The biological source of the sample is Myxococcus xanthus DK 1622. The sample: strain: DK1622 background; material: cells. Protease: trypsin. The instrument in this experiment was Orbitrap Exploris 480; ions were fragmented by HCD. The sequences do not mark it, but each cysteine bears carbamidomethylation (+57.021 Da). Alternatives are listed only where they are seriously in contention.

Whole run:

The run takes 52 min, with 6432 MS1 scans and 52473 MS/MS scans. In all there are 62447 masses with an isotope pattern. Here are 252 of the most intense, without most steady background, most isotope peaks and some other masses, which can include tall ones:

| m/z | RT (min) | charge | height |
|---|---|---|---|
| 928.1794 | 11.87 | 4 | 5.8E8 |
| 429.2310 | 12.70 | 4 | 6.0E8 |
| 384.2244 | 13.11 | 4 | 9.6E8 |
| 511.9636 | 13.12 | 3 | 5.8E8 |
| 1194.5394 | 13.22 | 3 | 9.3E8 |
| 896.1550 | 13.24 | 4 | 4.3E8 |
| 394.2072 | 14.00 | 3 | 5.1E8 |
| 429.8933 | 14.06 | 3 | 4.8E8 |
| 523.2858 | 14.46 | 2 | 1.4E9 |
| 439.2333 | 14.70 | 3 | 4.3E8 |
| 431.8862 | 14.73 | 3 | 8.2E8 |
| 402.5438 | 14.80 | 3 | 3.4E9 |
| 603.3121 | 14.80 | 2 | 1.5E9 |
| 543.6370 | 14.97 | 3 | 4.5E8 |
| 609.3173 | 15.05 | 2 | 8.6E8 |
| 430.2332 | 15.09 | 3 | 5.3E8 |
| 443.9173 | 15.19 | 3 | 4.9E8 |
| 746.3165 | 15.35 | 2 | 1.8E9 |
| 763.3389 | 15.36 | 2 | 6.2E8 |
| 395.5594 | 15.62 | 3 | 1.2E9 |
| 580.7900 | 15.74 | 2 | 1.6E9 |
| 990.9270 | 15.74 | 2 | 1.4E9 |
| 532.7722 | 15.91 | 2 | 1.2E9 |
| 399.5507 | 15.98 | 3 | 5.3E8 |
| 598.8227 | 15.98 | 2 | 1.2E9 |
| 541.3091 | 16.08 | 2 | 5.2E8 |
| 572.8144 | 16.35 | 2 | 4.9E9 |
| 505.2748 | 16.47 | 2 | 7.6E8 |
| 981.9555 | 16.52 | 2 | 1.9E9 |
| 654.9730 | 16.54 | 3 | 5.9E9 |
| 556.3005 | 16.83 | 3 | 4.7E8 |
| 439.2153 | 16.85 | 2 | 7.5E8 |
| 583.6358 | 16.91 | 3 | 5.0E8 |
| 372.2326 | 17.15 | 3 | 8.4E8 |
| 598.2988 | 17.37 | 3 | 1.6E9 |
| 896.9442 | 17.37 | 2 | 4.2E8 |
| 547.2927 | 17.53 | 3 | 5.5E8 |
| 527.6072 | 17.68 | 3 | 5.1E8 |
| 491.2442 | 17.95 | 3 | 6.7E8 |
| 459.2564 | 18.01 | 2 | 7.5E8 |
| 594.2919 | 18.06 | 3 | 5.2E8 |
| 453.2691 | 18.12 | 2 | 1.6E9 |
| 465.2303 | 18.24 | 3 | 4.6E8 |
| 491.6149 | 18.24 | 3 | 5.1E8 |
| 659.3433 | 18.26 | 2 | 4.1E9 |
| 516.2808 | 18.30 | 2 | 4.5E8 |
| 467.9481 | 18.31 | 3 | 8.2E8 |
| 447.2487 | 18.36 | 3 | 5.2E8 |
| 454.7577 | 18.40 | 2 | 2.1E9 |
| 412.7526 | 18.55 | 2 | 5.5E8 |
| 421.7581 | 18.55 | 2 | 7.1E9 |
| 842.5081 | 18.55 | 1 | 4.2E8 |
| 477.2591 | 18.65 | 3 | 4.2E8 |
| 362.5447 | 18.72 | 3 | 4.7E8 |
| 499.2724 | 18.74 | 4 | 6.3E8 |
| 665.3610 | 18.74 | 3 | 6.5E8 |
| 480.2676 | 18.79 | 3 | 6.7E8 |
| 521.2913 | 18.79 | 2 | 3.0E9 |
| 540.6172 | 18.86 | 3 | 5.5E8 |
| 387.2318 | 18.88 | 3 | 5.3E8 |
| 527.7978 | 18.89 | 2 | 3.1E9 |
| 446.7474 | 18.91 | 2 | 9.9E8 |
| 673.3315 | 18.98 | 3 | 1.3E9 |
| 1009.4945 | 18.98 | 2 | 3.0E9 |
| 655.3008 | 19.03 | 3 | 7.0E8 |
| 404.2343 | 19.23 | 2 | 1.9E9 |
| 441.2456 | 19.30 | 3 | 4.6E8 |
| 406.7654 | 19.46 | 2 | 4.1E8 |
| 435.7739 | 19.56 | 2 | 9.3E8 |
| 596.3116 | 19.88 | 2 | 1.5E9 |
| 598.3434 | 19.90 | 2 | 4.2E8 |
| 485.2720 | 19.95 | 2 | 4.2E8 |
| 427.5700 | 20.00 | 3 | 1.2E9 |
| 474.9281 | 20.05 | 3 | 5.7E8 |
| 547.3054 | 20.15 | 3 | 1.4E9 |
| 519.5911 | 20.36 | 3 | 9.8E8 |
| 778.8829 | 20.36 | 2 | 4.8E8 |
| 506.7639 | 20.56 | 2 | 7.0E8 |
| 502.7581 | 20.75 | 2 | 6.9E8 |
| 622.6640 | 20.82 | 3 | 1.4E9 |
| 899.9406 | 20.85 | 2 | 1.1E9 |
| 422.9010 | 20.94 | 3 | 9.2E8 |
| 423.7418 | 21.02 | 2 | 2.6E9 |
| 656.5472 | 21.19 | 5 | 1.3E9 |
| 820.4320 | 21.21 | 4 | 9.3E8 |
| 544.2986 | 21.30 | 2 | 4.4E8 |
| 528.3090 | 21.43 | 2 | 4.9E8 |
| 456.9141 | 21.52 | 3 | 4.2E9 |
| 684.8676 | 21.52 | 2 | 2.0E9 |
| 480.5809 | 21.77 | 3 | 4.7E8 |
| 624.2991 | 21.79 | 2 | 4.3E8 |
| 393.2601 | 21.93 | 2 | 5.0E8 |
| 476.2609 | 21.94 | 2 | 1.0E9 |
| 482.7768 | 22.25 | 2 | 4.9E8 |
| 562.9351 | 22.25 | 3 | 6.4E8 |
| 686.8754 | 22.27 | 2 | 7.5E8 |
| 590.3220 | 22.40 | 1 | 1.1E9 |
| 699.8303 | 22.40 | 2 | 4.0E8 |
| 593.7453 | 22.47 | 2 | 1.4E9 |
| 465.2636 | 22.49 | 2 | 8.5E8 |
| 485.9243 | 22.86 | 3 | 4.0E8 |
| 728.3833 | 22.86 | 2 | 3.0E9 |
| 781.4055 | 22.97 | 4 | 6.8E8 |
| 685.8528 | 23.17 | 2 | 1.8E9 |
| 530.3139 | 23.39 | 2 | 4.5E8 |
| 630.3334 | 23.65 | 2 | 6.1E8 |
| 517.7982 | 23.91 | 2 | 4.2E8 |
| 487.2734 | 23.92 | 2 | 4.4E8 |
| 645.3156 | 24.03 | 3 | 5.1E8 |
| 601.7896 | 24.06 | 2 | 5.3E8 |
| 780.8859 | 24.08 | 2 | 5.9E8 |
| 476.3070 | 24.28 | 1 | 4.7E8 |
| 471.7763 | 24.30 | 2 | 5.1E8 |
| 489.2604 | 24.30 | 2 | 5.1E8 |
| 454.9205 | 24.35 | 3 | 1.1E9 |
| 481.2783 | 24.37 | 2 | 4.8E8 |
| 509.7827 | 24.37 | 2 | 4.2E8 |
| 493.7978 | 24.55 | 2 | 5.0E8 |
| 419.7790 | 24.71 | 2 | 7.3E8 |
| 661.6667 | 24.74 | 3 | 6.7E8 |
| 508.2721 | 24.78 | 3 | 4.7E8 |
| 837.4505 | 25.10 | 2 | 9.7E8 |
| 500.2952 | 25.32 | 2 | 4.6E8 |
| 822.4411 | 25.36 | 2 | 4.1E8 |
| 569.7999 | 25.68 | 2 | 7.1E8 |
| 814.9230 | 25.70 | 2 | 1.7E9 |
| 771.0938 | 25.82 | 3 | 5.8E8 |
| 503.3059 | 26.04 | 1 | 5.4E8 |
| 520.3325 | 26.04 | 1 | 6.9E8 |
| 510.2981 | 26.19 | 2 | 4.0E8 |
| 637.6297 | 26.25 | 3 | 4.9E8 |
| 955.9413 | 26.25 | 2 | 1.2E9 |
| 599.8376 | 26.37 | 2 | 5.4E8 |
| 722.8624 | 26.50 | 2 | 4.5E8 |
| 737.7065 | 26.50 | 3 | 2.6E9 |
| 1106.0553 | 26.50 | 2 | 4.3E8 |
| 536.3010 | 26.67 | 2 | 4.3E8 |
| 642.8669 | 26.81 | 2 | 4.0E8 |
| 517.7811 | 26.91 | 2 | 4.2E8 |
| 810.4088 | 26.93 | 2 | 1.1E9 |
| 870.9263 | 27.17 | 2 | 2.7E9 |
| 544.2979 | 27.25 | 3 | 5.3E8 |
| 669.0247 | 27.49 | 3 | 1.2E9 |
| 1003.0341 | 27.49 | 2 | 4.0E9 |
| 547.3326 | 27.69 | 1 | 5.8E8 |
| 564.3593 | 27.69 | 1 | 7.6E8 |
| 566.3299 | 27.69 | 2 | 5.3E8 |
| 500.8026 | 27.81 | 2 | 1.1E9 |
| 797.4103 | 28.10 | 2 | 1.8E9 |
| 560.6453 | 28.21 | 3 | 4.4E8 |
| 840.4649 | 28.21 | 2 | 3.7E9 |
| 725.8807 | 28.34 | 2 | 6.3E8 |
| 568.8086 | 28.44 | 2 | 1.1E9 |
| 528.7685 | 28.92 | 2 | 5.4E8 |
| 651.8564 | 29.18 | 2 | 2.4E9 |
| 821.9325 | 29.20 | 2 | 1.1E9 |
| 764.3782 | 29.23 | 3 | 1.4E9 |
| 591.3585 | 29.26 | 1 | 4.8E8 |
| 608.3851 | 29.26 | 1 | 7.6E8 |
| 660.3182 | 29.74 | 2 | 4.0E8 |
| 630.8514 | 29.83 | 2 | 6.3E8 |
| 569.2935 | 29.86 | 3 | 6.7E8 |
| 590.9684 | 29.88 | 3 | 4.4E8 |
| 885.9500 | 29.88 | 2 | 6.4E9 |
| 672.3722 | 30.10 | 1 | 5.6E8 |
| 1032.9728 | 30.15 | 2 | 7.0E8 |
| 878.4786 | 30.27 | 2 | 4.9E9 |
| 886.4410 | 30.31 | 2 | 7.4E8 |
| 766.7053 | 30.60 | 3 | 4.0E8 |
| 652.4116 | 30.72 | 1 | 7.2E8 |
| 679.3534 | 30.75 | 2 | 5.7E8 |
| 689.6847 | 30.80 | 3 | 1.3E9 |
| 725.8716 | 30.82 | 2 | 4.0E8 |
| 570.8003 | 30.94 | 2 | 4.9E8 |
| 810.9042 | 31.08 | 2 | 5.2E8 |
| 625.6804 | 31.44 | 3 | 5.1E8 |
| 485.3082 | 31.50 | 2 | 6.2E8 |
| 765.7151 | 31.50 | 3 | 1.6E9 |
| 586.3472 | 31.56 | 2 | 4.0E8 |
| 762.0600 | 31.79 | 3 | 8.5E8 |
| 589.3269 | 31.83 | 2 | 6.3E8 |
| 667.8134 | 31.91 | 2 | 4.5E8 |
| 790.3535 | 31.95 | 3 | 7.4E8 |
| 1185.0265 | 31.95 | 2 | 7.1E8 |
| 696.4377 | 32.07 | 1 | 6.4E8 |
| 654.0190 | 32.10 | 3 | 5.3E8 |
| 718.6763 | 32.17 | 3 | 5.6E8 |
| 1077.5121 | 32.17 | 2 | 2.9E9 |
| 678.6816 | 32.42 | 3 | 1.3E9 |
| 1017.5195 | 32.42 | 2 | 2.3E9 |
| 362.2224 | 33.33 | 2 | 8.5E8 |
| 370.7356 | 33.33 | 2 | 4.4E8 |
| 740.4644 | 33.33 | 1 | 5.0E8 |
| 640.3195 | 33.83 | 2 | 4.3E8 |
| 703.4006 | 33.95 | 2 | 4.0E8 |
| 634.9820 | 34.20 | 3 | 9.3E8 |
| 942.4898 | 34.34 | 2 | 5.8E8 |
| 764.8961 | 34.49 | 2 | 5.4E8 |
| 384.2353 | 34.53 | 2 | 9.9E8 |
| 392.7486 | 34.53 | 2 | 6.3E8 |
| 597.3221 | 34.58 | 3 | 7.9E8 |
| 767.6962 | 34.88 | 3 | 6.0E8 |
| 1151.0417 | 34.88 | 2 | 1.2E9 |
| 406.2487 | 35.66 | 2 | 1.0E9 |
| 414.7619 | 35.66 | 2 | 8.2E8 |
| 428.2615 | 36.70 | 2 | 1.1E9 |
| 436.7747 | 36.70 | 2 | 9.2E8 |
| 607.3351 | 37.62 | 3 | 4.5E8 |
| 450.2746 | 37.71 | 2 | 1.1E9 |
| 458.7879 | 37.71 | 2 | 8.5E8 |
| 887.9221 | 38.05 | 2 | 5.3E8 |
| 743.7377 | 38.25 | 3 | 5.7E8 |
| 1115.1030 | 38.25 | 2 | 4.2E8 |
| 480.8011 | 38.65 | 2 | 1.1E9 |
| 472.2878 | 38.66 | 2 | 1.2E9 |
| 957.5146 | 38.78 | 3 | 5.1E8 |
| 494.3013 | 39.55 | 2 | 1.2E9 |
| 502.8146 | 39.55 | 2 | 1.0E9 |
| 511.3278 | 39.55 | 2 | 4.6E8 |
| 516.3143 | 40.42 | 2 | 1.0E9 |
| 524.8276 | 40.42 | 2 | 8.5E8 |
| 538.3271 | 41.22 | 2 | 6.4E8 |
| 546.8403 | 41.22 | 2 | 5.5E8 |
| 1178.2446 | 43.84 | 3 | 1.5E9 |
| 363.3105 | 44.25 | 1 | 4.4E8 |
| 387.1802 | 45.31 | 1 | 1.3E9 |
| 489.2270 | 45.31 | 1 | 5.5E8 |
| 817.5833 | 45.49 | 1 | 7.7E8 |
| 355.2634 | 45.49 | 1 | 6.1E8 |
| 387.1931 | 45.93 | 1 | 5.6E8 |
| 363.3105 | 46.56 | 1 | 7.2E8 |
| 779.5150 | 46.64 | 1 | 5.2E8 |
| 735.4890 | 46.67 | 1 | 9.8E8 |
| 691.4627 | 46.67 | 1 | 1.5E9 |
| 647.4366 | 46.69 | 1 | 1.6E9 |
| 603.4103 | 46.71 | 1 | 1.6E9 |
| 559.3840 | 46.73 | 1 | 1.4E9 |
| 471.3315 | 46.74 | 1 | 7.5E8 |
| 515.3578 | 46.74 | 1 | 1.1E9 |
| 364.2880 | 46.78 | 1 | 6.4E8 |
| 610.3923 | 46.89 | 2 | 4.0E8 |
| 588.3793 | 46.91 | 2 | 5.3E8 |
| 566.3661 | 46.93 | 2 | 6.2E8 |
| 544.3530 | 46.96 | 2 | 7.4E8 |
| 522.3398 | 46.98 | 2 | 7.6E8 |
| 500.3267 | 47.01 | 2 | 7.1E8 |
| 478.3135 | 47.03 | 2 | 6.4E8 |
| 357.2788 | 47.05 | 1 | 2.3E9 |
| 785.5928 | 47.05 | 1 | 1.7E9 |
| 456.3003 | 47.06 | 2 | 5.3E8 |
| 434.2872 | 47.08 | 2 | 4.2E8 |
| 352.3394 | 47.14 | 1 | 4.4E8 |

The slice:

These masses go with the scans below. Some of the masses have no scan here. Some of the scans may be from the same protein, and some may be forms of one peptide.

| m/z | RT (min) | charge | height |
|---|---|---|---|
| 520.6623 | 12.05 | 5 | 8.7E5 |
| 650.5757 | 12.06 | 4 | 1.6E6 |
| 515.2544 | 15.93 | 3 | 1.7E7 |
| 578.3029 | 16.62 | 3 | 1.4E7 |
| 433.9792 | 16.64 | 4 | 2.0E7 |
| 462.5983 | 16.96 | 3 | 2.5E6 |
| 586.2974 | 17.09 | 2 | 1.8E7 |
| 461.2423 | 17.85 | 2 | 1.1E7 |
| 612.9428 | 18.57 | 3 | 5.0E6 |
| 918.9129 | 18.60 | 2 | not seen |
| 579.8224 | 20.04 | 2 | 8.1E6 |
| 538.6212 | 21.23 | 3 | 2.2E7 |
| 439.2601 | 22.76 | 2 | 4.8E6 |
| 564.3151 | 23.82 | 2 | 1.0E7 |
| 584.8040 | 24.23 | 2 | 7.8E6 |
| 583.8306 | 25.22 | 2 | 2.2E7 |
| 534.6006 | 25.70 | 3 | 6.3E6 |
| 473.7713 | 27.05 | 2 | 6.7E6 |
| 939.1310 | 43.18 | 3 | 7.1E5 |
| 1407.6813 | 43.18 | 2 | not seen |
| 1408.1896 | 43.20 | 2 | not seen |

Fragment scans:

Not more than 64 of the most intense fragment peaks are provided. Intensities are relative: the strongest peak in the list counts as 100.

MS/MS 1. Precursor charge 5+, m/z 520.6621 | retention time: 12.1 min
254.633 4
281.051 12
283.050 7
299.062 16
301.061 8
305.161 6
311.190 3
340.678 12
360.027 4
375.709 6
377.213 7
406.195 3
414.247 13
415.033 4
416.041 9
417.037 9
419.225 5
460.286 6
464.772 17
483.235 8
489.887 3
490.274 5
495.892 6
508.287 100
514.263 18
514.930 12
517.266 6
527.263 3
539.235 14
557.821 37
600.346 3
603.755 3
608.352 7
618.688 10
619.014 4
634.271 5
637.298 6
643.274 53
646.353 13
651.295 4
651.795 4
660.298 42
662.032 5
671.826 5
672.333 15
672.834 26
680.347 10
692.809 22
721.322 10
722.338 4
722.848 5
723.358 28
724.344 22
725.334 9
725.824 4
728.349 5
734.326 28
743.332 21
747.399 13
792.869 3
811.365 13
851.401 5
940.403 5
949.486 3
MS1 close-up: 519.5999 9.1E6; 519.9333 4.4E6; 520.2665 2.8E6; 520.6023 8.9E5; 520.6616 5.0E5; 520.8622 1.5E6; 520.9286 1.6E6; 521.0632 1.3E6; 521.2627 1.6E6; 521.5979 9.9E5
Candidates, best first:
* ERPSNEDREGDVTVSTARPTQVR (90%)
From: D-aminopeptidase (dmpA, Q1D4Z9)
Ion assignments: 600.346 y(5), 414.247 y(7)(2+), 464.772 y(8)(2+), 508.287 y(9)(2+), 557.821 y(10)(2+), 608.352 y(11)(2+), 643.274 b(11)(2+), 692.809 b(12)(2+), 743.332 b(13)(2+), 495.892 b(13)(3+), 792.869 b(14)(2+), 634.271 b(11)-H2O(2+), 734.326 b(13)-H2O(2+)
Probably co-isolated: VRHDTAMTGEATLR, charge 3, m/z 519.93; its peaks: 460.286 y(4), 646.353 y(6), 680.347 b(6), 747.399 y(7), 949.486 y(9)

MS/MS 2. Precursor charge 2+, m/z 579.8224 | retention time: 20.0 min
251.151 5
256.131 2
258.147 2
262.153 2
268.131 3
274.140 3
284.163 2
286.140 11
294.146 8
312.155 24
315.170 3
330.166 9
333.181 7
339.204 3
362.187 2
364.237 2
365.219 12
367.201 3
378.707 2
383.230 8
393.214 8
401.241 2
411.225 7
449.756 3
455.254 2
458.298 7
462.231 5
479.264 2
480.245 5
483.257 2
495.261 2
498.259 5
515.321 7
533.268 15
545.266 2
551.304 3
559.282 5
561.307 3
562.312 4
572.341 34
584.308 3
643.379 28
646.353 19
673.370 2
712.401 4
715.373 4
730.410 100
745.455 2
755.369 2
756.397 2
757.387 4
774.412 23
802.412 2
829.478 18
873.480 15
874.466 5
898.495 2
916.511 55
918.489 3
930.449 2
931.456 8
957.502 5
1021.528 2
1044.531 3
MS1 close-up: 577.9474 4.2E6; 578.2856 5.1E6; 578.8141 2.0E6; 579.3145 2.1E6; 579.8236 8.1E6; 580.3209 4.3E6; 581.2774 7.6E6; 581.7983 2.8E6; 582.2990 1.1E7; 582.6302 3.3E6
Candidates, best first:
* ELSVSAGGPLTK (99%)
From: Endonuclease MutS2 (mutS2, Q1D4Q8)
Ion assignments: 458.298 y(4), 515.321 y(5), 572.341 y(6), 643.379 y(7), 730.410 y(8), 829.478 y(9), 916.511 y(10), 330.166 b(3), 712.401 y(8)-H2O, 898.495 y(10)-H2O, 449.756 y(10)-H2O(2+), 312.155 b(3)-H2O, 411.225 b(4)-H2O, 498.259 b(5)-H2O, 256.131 int SVS-H2O, 258.147 int VSA, 274.140 int SVS
Probably co-isolated: EGVVQLAEASR, charge 2, m/z 579.81; its peaks: 262.153 y(2), 286.140 b(3), 462.231 y(4), 533.268 y(5), 646.353 y(6), 774.412 y(7), 873.480 y(8)

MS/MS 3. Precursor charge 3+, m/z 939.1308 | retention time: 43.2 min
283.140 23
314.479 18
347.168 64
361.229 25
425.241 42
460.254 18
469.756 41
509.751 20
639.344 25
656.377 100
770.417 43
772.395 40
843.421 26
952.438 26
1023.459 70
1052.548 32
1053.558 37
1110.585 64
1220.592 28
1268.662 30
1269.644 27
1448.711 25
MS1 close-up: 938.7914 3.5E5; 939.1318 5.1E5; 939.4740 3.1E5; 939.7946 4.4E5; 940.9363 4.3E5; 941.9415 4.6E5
Candidates, best first:
* ALGFDWDFAPVLDVDTNPANPVIGDR with an M+1 precursor (90%)
From: Glycosyl hyrolase, family 3 (MXAN_6621, Q1CXY4)
Ion assignments: 347.168 y(3), 460.254 y(4), 656.377 y(6), 770.417 y(7), 469.756 y(9)(2+), 1052.548 y(10), 1023.459 b(9), 639.344 y(6)-NH3, 283.140 int NPA, 425.241 int PVLD, 1053.558 y(10) 13C

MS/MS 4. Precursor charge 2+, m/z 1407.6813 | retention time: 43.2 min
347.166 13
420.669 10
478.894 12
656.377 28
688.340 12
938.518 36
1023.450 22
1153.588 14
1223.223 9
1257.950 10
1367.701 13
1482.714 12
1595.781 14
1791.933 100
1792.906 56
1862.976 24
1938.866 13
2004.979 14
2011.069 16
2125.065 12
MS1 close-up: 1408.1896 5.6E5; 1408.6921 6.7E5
Candidates, best first:
* ALGFDWDFAPVLDVDTNPANPVIGDR (90%)
From: Glycosyl hyrolase, family 3 (MXAN_6621, Q1CXY4)
Ion assignments: 347.166 y(3), 656.377 y(6), 938.518 y(9), 1153.588 y(11), 1367.701 y(13), 1482.714 y(14), 1595.781 y(15), 1791.933 y(17), 1862.976 y(18), 2125.065 y(20), 1023.450 b(9)

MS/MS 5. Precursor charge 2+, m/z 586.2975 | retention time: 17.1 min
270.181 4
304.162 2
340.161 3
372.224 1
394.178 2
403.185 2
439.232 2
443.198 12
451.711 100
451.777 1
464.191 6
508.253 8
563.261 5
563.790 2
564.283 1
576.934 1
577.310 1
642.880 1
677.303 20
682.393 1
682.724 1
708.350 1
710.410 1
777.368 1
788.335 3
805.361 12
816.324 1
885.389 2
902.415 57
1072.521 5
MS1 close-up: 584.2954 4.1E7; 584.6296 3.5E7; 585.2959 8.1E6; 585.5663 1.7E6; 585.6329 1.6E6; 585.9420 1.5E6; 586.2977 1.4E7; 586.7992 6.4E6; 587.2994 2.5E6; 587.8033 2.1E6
Candidates, best first:
* VGLPQNVCER (99%)
From: Endonuclease MutS2 (mutS2, Q1D4Q8)
Ion assignments: 304.162 y(2), 464.191 y(3), 563.261 y(4), 677.303 y(5), 805.361 y(6), 403.185 y(6)(2+), 902.415 y(7), 451.711 y(7)(2+), 508.253 y(8)(2+), 1072.521 y(9), 270.181 b(3), 788.335 y(6)-NH3, 394.178 y(6)-H2O(2+), 885.389 y(7)-NH3, 443.198 y(7)-NH3(2+), 340.161 int PQN, 439.232 int PQNV

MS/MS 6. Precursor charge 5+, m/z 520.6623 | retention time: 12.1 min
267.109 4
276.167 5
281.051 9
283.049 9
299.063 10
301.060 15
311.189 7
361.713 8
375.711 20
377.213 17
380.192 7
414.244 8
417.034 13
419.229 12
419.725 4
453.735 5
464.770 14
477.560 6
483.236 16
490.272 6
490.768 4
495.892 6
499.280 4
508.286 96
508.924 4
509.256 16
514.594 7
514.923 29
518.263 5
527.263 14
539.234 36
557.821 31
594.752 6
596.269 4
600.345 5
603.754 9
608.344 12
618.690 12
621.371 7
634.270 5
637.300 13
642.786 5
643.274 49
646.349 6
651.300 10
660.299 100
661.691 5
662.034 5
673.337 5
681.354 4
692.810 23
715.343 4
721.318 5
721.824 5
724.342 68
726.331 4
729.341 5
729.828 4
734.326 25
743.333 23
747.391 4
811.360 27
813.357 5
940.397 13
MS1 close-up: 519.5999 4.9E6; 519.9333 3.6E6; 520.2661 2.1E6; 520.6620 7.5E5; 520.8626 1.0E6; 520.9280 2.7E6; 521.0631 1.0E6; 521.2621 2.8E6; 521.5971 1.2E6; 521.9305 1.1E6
Same precursor as scan 1 and at about the same time. Recurring here: scan 1's b(13)(2+), b(13)(3+), y(5), y(7)(2+), y(8)(2+), y(9)(2+), y(10)(2+) and y(11)(2+).
Candidates, best first:
* ERPSNEDREGDVTVSTARPTQVR (90%)
From: D-aminopeptidase (dmpA, Q1D4Z9)
Ion assignments: 600.345 y(5), 414.244 y(7)(2+), 464.770 y(8)(2+), 508.286 y(9)(2+), 557.821 y(10)(2+), 608.344 y(11)(2+), 643.274 b(11)(2+), 692.810 b(12)(2+), 743.333 b(13)(2+), 495.892 b(13)(3+), 499.280 y(9)-H2O(2+), 634.270 b(11)-H2O(2+), 734.326 b(13)-H2O(2+)

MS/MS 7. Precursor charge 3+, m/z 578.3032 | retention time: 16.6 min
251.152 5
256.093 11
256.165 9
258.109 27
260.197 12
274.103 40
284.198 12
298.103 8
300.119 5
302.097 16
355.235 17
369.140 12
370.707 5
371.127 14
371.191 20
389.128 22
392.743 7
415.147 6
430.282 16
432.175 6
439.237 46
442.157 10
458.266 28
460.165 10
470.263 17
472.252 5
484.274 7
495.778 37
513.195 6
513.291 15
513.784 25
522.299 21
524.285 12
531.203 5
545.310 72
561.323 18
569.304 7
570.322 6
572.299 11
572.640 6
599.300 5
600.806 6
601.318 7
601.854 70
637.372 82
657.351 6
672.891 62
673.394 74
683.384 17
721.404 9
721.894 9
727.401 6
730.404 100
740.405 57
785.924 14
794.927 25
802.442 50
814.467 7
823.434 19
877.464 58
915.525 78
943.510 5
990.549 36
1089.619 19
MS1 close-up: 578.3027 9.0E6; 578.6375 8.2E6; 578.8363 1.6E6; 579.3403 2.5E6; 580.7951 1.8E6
Candidates, best first:
* SGEDAALVIHGHGTGALK (99%)
From: Endonuclease MutS2 (mutS2, Q1D4Q8)
Ion assignments: 260.197 y(2), 683.384 y(7), 740.405 y(8), 370.707 y(8)(2+), 877.464 y(9), 439.237 y(9)(2+), 990.549 y(10), 495.778 y(10)(2+), 1089.619 y(11), 545.310 y(11)(2+), 601.854 y(12)(2+), 637.372 y(13)(2+), 672.891 y(14)(2+), 730.404 y(15)(2+), 794.927 y(16)(2+), 823.434 y(17)(2+), 274.103 b(3), 389.128 b(4), 460.165 b(5), 531.203 b(6), 721.404 y(15)-H2O(2+), 721.894 y(15)-NH3(2+), 785.924 y(16)-H2O(2+), 256.093 b(3)-H2O, 442.157 b(5)-H2O, 513.195 b(6)-H2O, 432.175 a(5), 572.299 p-H2O(3+), 251.152 int IH, 256.165 int AAL, 258.109 int DAA, 284.198 int ALV, 302.097 int GED, 355.235 int AALV, 371.191 int DAAL, 673.394 y(14)(2+) 13C

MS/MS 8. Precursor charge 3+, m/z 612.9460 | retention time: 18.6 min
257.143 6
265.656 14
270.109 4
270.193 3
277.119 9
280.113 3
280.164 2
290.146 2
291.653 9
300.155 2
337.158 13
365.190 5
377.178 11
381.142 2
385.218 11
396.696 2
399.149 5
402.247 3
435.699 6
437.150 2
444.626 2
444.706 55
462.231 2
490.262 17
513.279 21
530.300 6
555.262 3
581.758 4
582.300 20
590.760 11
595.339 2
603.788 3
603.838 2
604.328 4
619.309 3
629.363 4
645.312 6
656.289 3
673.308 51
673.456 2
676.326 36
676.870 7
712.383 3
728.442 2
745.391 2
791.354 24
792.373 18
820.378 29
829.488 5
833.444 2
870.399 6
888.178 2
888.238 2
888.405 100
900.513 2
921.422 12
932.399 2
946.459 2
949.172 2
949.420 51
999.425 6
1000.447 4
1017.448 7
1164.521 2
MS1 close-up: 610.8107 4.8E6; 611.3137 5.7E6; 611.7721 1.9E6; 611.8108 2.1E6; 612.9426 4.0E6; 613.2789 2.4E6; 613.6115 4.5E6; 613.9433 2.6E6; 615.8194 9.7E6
Candidates, best first:
* RIDQCFEPDGEISDR (99%)
From: Endonuclease MutS2 (mutS2, Q1D4Q8)
Ion assignments: 290.146 y(2), 377.178 y(3), 490.262 y(4), 619.309 y(5), 676.326 y(6), 791.354 y(7), 888.405 y(8), 444.706 y(8)(2+), 1017.448 y(9), 1164.521 y(10), 270.193 b(2), 385.218 b(3), 513.279 b(4), 257.143 b(4)(2+), 673.308 b(5), 337.158 b(5)(2+), 820.378 b(6), 949.420 b(7), 870.399 y(8)-H2O, 435.699 y(8)-H2O(2+), 656.289 b(5)-NH3, 932.399 b(7)-NH3, 645.312 a(5), 921.422 a(7), 270.109 int PDG, 277.119 int FE, 300.155 int GEI, 399.149 int EPDG, 437.150 int CFE

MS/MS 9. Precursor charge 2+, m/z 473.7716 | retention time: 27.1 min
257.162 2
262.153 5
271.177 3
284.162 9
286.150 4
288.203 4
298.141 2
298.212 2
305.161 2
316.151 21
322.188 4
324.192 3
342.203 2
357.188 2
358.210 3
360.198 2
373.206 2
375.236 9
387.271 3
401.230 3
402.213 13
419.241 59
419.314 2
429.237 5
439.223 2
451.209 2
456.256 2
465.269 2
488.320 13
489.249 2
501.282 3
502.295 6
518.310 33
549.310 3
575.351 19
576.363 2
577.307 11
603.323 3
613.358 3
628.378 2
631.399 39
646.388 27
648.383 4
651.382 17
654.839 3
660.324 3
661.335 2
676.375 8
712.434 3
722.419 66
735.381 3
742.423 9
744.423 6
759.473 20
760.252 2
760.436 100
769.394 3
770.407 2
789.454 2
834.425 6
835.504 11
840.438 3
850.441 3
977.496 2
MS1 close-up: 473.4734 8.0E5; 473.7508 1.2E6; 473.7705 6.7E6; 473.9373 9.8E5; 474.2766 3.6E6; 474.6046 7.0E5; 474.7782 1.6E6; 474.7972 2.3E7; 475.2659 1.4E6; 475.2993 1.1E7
Candidates, best first:
* SVELVPFR (99%)
From: Glycosyl hyrolase, family 3 (MXAN_6621, Q1CXY4)
Ion assignments: 322.188 y(2), 419.241 y(3), 518.310 y(4), 631.399 y(5), 760.436 y(6), 316.151 b(3), 429.237 b(4), 305.161 y(2)-NH3, 401.230 y(3)-H2O, 402.213 y(3)-NH3, 501.282 y(4)-NH3, 742.423 y(6)-H2O, 298.141 b(3)-H2O, 324.192 int VEL-H2O, 342.203 int VEL

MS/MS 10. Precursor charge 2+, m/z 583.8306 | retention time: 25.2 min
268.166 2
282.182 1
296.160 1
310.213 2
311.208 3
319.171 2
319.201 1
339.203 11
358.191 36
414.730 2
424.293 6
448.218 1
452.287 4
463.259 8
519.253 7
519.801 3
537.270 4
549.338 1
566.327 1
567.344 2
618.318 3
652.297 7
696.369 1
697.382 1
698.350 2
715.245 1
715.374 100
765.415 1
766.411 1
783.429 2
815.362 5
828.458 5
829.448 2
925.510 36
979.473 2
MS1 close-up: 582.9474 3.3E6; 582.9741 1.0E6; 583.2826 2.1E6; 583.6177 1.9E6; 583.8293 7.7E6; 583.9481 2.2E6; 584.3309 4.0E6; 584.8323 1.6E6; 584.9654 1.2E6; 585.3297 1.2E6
Candidates, best first:
* AGLPIPVAEGSR (99%)
From: Endonuclease MutS2 (mutS2, Q1D4Q8)
Ion assignments: 319.171 y(3), 448.218 y(4), 519.253 y(5), 618.318 y(6), 715.374 y(7), 358.191 y(7)(2+), 828.458 y(8), 414.730 y(8)(2+), 925.510 y(9), 463.259 y(9)(2+), 519.801 y(10)(2+), 339.203 b(4), 452.287 b(5), 549.338 b(6), 698.350 y(7)-NH3, 311.208 a(4), 424.293 a(5), 268.166 int GLP, 310.213 int IPV

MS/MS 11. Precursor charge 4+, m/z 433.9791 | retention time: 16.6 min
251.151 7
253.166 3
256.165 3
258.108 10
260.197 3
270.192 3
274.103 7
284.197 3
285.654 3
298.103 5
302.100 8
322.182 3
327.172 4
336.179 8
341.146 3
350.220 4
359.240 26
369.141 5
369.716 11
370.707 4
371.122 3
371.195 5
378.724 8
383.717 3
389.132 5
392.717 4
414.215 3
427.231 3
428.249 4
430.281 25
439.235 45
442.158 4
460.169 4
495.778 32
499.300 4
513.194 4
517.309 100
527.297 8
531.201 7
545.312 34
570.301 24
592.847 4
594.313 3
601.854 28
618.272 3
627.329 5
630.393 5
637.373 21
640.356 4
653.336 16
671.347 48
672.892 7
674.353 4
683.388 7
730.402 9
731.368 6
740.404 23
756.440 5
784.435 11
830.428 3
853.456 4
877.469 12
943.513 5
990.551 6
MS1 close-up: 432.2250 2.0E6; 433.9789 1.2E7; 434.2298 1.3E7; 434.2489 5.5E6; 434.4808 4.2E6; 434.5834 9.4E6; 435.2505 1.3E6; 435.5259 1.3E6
The same neutral mass as scan 7, in a different charge state and at about the same time. Recurring here: scan 7's y(9)(2+), y(10), y(10)(2+), y(11)(2+), y(12)(2+), y(13)(2+), y(14)(2+) and y(15)(2+).
Candidates, best first:
* SGEDAALVIHGHGTGALK (99%)
From: Endonuclease MutS2 (mutS2, Q1D4Q8)
Ion assignments: 260.197 y(2), 683.388 y(7), 740.404 y(8), 370.707 y(8)(2+), 877.469 y(9), 439.235 y(9)(2+), 990.551 y(10), 495.778 y(10)(2+), 545.312 y(11)(2+), 601.854 y(12)(2+), 637.373 y(13)(2+), 672.892 y(14)(2+), 730.402 y(15)(2+), 274.103 b(3), 389.132 b(4), 460.169 b(5), 531.201 b(6), 592.847 y(12)-H2O(2+), 371.122 b(4)-H2O, 442.158 b(5)-H2O, 513.194 b(6)-H2O, 256.165 int AAL, 258.108 int DAA, 284.197 int ALV, 302.100 int GED, 350.220 int VIH, 371.195 int DAAL
Probably co-isolated: IRQGDTLSAIAR, charge 3, m/z 434.25; its peaks: 270.192 b(2), 359.240 y(3), 517.309 y(5), 570.301 b(5), 630.393 y(6), 671.347 b(6), 784.435 b(7)

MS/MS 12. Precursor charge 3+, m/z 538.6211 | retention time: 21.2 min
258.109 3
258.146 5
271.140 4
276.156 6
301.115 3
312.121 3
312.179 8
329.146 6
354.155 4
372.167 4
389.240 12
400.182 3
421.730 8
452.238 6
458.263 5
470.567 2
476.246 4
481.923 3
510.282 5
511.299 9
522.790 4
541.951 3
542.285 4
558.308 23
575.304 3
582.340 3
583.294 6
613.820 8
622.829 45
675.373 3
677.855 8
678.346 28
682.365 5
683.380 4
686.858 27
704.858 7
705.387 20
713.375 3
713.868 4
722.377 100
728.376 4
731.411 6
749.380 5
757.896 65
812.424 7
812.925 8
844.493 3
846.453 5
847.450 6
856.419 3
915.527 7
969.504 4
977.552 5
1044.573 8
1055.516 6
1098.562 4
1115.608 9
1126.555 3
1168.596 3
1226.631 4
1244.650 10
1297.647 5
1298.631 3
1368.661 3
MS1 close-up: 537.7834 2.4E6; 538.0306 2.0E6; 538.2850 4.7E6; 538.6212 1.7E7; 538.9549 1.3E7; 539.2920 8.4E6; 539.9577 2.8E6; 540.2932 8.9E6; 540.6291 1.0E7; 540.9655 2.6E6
Candidates, best first:
* VAAQEAEALRADLEK (99%)
From: Endonuclease MutS2 (mutS2, Q1D4Q8)
Ion assignments: 276.156 y(2), 389.240 y(3), 575.304 y(5), 731.411 y(6), 844.493 y(7), 915.527 y(8), 458.263 y(8)(2+), 1044.573 y(9), 522.790 y(9)(2+), 1115.608 y(10), 558.308 y(10)(2+), 1244.650 y(11), 622.829 y(11)(2+), 686.858 y(12)(2+), 722.377 y(13)(2+), 481.923 y(13)(3+), 757.896 y(14)(2+), 258.146 y(2)-H2O, 1226.631 y(11)-H2O, 613.820 y(11)-H2O(2+), 677.855 y(12)-H2O(2+), 678.346 y(12)-NH3(2+), 713.375 y(13)-H2O(2+), 713.868 y(13)-NH3(2+), 749.380 y(14)-NH3(2+), 258.109 int QE, 271.140 int AAQ, 329.146 int AQE, 400.182 int AAQE

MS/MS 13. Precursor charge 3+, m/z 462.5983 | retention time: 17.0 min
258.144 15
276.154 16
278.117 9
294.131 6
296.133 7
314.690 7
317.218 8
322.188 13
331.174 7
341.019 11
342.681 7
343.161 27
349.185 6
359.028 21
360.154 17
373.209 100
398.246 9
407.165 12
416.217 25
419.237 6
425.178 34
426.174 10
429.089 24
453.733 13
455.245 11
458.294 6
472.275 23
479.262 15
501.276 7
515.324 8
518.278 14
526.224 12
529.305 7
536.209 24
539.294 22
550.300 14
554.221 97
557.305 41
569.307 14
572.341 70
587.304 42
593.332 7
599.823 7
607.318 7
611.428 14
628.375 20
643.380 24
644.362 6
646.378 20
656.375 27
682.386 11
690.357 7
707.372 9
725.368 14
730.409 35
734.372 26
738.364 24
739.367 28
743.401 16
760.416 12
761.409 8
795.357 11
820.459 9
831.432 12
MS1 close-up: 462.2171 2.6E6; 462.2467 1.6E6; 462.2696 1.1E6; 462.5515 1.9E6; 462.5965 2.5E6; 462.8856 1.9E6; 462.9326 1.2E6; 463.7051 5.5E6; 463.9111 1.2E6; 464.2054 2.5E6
Compared with scan 2, this peptide measures about 227.14 Da heavier. The peaks in common include that scan's y(4), y(5), y(6), y(7) and y(8). Shifted by that mass: scan 2's b(3) to 557.305 (b(5) here).
Candidates, best first:
* ARELSVSAGGPLTK (90%)
From: Endonuclease MutS2 (mutS2, Q1D4Q8)
Ion assignments: 458.294 y(4), 515.324 y(5), 572.341 y(6), 643.380 y(7), 322.188 y(7)(2+), 730.409 y(8), 557.305 b(5), 656.375 b(6), 743.401 b(7), 539.294 b(5)-H2O, 628.375 a(6), 258.144 int VSA
Probably co-isolated: HTGEEPFDVPEK, charge 3, m/z 462.22; its peaks: 276.154 y(2), 296.133 b(3), 373.209 y(3), 425.178 b(4), 472.275 y(4), 554.221 b(5), 587.304 y(5), 734.372 y(6), 831.432 y(7)

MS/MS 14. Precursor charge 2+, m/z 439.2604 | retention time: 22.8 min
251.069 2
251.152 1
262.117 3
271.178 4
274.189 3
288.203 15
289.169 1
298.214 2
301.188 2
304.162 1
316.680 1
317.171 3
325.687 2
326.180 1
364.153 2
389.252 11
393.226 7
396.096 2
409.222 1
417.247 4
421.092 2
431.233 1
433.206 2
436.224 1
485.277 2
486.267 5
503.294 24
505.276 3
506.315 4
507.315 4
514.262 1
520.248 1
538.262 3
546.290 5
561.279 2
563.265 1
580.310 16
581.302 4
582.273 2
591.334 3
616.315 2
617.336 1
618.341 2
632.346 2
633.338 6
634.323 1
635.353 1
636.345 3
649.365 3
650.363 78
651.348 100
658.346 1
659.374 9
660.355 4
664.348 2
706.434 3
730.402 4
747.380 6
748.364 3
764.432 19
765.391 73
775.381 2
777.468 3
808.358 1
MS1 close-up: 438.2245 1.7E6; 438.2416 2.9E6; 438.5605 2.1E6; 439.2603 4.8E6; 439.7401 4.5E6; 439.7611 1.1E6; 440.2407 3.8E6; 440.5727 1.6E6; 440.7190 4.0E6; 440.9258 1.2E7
Candidates, best first:
* LLAYELR (99%)
From: Glycosyl hyrolase, family 3 (MXAN_6621, Q1CXY4)
Ion assignments: 288.203 y(2), 417.247 y(3), 580.310 y(4), 651.348 y(5), 326.180 y(5)(2+), 764.432 y(6), 298.214 b(3), 271.178 y(2)-NH3, 633.338 y(5)-H2O, 634.323 y(5)-NH3, 317.171 y(5)-H2O(2+), 364.153 int AYE

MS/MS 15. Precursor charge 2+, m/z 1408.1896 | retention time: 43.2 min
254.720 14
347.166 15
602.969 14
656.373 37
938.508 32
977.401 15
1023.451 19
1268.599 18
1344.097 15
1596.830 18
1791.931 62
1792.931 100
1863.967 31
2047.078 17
Candidates, best first:
* ALGFDWDFAPVLDVDTNPANPVIGDR with an M+1 precursor (60%)
* something else (40%)
From: Glycosyl hyrolase, family 3 (MXAN_6621, Q1CXY4), if the peptide is right
Ion assignments: 347.166 y(3), 656.373 y(6), 938.508 y(9), 1268.599 y(12), 1791.931 y(17), 1023.451 b(9), 1792.931 y(17) 13C

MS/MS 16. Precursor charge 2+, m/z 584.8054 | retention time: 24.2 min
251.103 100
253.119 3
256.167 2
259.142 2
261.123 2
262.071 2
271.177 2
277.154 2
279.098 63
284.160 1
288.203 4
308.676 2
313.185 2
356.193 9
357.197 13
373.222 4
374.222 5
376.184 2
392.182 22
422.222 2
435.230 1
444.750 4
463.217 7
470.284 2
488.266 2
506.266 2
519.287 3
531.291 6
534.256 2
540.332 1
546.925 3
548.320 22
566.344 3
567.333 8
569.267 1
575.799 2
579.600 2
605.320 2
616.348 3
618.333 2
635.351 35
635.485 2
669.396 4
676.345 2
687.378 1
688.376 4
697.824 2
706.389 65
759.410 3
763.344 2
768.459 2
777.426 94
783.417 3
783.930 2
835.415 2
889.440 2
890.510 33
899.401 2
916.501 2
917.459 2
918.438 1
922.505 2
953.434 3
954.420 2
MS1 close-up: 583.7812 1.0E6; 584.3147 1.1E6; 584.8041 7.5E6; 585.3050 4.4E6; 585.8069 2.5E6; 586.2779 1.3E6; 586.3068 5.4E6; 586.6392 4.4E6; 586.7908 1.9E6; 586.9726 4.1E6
Candidates, best first:
* DYLAASPYIR (99%)
From: Endonuclease MutS2 (mutS2, Q1D4Q8)
Ion assignments: 288.203 y(2), 548.320 y(4), 635.351 y(5), 706.389 y(6), 777.426 y(7), 890.510 y(8), 279.098 b(2), 392.182 b(3), 463.217 b(4), 534.256 b(5), 271.177 y(2)-NH3, 531.291 y(4)-NH3, 688.376 y(6)-H2O, 759.410 y(7)-H2O, 251.103 a(2), 575.799 p-H2O(2+), 256.167 int LAA, 261.123 int PY, 277.154 int YL

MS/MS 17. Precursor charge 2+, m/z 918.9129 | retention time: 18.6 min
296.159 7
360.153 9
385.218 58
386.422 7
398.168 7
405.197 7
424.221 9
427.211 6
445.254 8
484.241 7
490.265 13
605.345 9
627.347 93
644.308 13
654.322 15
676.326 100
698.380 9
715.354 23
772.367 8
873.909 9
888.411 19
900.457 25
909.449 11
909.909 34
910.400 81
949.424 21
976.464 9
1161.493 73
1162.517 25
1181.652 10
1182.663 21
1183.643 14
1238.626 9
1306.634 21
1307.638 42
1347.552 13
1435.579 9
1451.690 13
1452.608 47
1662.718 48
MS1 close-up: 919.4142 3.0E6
The same neutral mass as scan 8, in a different charge state and at about the same time. Shared peaks include scan 8's b(3), b(7), y(4), y(6) and y(8).
Candidates, best first:
* RIDQCFEPDGEISDR (90%)
From: Endonuclease MutS2 (mutS2, Q1D4Q8)
Ion assignments: 490.265 y(4), 676.326 y(6), 888.411 y(8), 1452.608 y(12), 385.218 b(3), 949.424 b(7), 1161.493 b(9), 1347.552 b(11), 1662.718 b(14), 360.153 y(3)-NH3, 1435.579 y(12)-NH3, 909.909 p-H2O(2+), 910.400 p-NH3(2+)

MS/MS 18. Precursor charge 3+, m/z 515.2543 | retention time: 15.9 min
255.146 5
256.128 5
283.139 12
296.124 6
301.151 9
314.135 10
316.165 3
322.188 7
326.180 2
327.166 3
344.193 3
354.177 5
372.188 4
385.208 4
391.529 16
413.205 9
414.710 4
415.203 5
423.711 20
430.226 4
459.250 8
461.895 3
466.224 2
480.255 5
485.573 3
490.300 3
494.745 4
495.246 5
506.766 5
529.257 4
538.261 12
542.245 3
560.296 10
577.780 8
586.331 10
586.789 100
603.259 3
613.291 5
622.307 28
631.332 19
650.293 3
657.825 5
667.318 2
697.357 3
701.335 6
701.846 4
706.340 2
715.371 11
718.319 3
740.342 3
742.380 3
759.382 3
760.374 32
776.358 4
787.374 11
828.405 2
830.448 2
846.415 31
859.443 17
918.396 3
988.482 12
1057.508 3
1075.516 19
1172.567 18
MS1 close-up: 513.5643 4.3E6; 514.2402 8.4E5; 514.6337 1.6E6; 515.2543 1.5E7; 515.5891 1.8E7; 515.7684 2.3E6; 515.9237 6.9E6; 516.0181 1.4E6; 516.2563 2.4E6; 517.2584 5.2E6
Candidates, best first:
* AASAAPSEVEATHFR (99%)
From: Endonuclease MutS2 (mutS2, Q1D4Q8)
Ion assignments: 322.188 y(2), 459.250 y(3), 560.296 y(4), 631.332 y(5), 316.165 y(5)(2+), 760.374 y(6), 859.443 y(7), 430.226 y(7)(2+), 988.482 y(8), 494.745 y(8)(2+), 1075.516 y(9), 538.261 y(9)(2+), 1172.567 y(10), 586.789 y(10)(2+), 622.307 y(11)(2+), 657.825 y(12)(2+), 701.335 y(13)(2+), 301.151 b(4), 372.188 b(5), 1057.508 y(9)-H2O, 529.257 y(9)-H2O(2+), 577.780 y(10)-H2O(2+), 283.139 b(4)-H2O, 354.177 b(5)-H2O, 344.193 a(5), 256.128 int APS, 296.124 int PSE-H2O, 314.135 int PSE, 327.166 int SAAP, 413.205 int PSEV, 542.245 int PSEVE

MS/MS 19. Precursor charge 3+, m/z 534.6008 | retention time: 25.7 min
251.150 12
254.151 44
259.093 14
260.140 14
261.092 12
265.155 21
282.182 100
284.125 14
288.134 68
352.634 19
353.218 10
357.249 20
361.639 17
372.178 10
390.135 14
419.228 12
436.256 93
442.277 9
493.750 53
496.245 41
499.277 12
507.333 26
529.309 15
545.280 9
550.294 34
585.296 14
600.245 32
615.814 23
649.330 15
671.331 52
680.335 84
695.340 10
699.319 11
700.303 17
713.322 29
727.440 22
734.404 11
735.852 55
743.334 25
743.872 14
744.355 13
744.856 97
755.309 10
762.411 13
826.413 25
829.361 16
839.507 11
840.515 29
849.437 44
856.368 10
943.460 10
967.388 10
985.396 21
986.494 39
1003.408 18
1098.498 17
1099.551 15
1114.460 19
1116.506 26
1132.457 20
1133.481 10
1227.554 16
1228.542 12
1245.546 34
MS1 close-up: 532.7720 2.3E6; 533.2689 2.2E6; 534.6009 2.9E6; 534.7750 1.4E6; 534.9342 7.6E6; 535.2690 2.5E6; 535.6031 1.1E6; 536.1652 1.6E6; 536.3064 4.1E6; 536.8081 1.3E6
Candidates, best first:
* LEEMLHDETFLPK (99%)
From: Endonuclease MutS2 (mutS2, Q1D4Q8)
Ion assignments: 357.249 y(3), 734.404 y(6), 849.437 y(7), 986.494 y(8), 493.750 y(8)(2+), 550.294 y(9)(2+), 615.814 y(10)(2+), 680.335 y(11)(2+), 744.856 y(12)(2+), 372.178 b(3), 1245.546 b(10), 671.331 y(11)-H2O(2+), 735.852 y(12)-H2O(2+), 390.135 int EEM

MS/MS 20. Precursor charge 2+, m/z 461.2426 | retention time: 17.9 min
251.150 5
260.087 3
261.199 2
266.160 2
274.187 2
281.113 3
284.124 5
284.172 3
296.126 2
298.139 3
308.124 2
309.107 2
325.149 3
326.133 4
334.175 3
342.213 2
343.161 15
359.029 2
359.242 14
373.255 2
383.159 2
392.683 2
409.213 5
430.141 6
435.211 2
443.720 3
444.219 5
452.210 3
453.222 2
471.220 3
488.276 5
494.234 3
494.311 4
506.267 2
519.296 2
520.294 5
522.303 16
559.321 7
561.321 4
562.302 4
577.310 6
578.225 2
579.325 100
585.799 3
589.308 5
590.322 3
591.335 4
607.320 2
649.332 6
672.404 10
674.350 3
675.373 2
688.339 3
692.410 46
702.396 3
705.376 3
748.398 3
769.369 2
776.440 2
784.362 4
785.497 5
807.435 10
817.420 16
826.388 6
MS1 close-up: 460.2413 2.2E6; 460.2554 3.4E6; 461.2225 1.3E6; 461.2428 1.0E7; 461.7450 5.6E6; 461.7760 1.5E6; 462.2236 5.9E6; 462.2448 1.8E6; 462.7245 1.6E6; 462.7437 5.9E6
Candidates, best first: unidentified

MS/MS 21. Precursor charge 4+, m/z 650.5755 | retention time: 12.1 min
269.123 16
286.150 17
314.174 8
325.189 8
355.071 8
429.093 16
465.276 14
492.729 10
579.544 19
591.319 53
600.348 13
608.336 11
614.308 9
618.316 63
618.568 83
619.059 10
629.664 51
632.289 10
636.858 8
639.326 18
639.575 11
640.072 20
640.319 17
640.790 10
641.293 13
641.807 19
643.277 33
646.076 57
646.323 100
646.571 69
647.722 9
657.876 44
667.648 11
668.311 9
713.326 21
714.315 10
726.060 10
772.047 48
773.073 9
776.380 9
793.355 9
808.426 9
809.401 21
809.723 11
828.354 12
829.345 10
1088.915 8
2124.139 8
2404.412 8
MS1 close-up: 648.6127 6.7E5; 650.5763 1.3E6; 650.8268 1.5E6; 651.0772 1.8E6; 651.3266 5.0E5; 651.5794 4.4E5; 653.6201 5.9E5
The same neutral mass as scan 6, in a different charge state and at about the same time. The peaks in common include scan 6's b(11)(2+), y(5) and y(11)(2+).
Candidates, best first:
* ERPSNEDREGDVTVSTARPTQVR (90%)
From: D-aminopeptidase (dmpA, Q1D4Z9)
Ion assignments: 600.348 y(5), 608.336 y(11)(2+), 657.876 y(12)(2+), 808.426 y(15)(2+), 591.319 y(16)(3+), 629.664 y(17)(3+), 772.047 y(21)(3+), 618.316 y(22)(4+), 286.150 b(2), 713.326 b(6), 828.354 b(7), 492.729 b(8)(2+), 643.277 b(11)(2+), 269.123 b(2)-NH3, 646.076 p-H2O(4+), 646.323 p-NH3(4+), 618.568 y(22)(4+) 13C, 646.571 p-NH3(4+) 13C

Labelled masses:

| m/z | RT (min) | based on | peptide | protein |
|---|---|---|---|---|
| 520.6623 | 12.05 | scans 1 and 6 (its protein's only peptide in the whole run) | ERPSNEDREGDVTVSTARPTQVR | dmpA (rests on one peptide) |
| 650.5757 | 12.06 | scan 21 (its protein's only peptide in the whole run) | ERPSNEDREGDVTVSTARPTQVR | dmpA (rests on one peptide) |
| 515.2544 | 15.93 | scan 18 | AASAAPSEVEATHFR | mutS2 |
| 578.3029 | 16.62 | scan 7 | SGEDAALVIHGHGTGALK | mutS2 |
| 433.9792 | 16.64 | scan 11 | SGEDAALVIHGHGTGALK | mutS2 |
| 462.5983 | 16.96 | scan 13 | ARELSVSAGGPLTK | mutS2 |
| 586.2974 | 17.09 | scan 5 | VGLPQNVCER | mutS2 |
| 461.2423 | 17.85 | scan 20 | no label | - |
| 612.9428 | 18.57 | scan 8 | RIDQCFEPDGEISDR | mutS2 |
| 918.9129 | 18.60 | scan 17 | RIDQCFEPDGEISDR | mutS2 |
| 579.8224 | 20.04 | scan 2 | ELSVSAGGPLTK | mutS2 |
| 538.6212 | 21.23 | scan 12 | VAAQEAEALRADLEK | mutS2 |
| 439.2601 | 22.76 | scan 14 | LLAYELR | Glycosyl hyrolase, family 3 (Q1CXY4) |
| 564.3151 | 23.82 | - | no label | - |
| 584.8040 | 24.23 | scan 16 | DYLAASPYIR | mutS2 |
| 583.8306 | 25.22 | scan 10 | AGLPIPVAEGSR | mutS2 |
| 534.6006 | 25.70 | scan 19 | LEEMLHDETFLPK | mutS2 |
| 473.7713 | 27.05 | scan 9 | SVELVPFR | Glycosyl hyrolase, family 3 (Q1CXY4) |
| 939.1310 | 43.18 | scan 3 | ALGFDWDFAPVLDVDTNPANPVIGDR with an M+1 precursor | Glycosyl hyrolase, family 3 (Q1CXY4) |
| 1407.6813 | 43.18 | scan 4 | ALGFDWDFAPVLDVDTNPANPVIGDR | Glycosyl hyrolase, family 3 (Q1CXY4) |
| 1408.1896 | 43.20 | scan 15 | ALGFDWDFAPVLDVDTNPANPVIGDR with an M+1 precursor (uncertain) | Glycosyl hyrolase, family 3 (Q1CXY4), if the peptide is right |

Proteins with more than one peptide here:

- Scans 2, 5, 7, 8, 10, 11, 12, 13, 16, 17, 18 and 19: 10 peptides of Endonuclease MutS2 (mutS2, Q1D4Q8). These scans cover residues 136-150, 173-185, 360-371, 501-524, 545-559, 710-724, 749-766 and 771-780 of its 801 residues.
- Scans 3, 4, 9 and 14: 3 peptides of Glycosyl hyrolase, family 3 (MXAN_6621, Q1CXY4). These scans cover residues 110-142 and 200-207 of its 369 residues. Scan 15 may belong here too.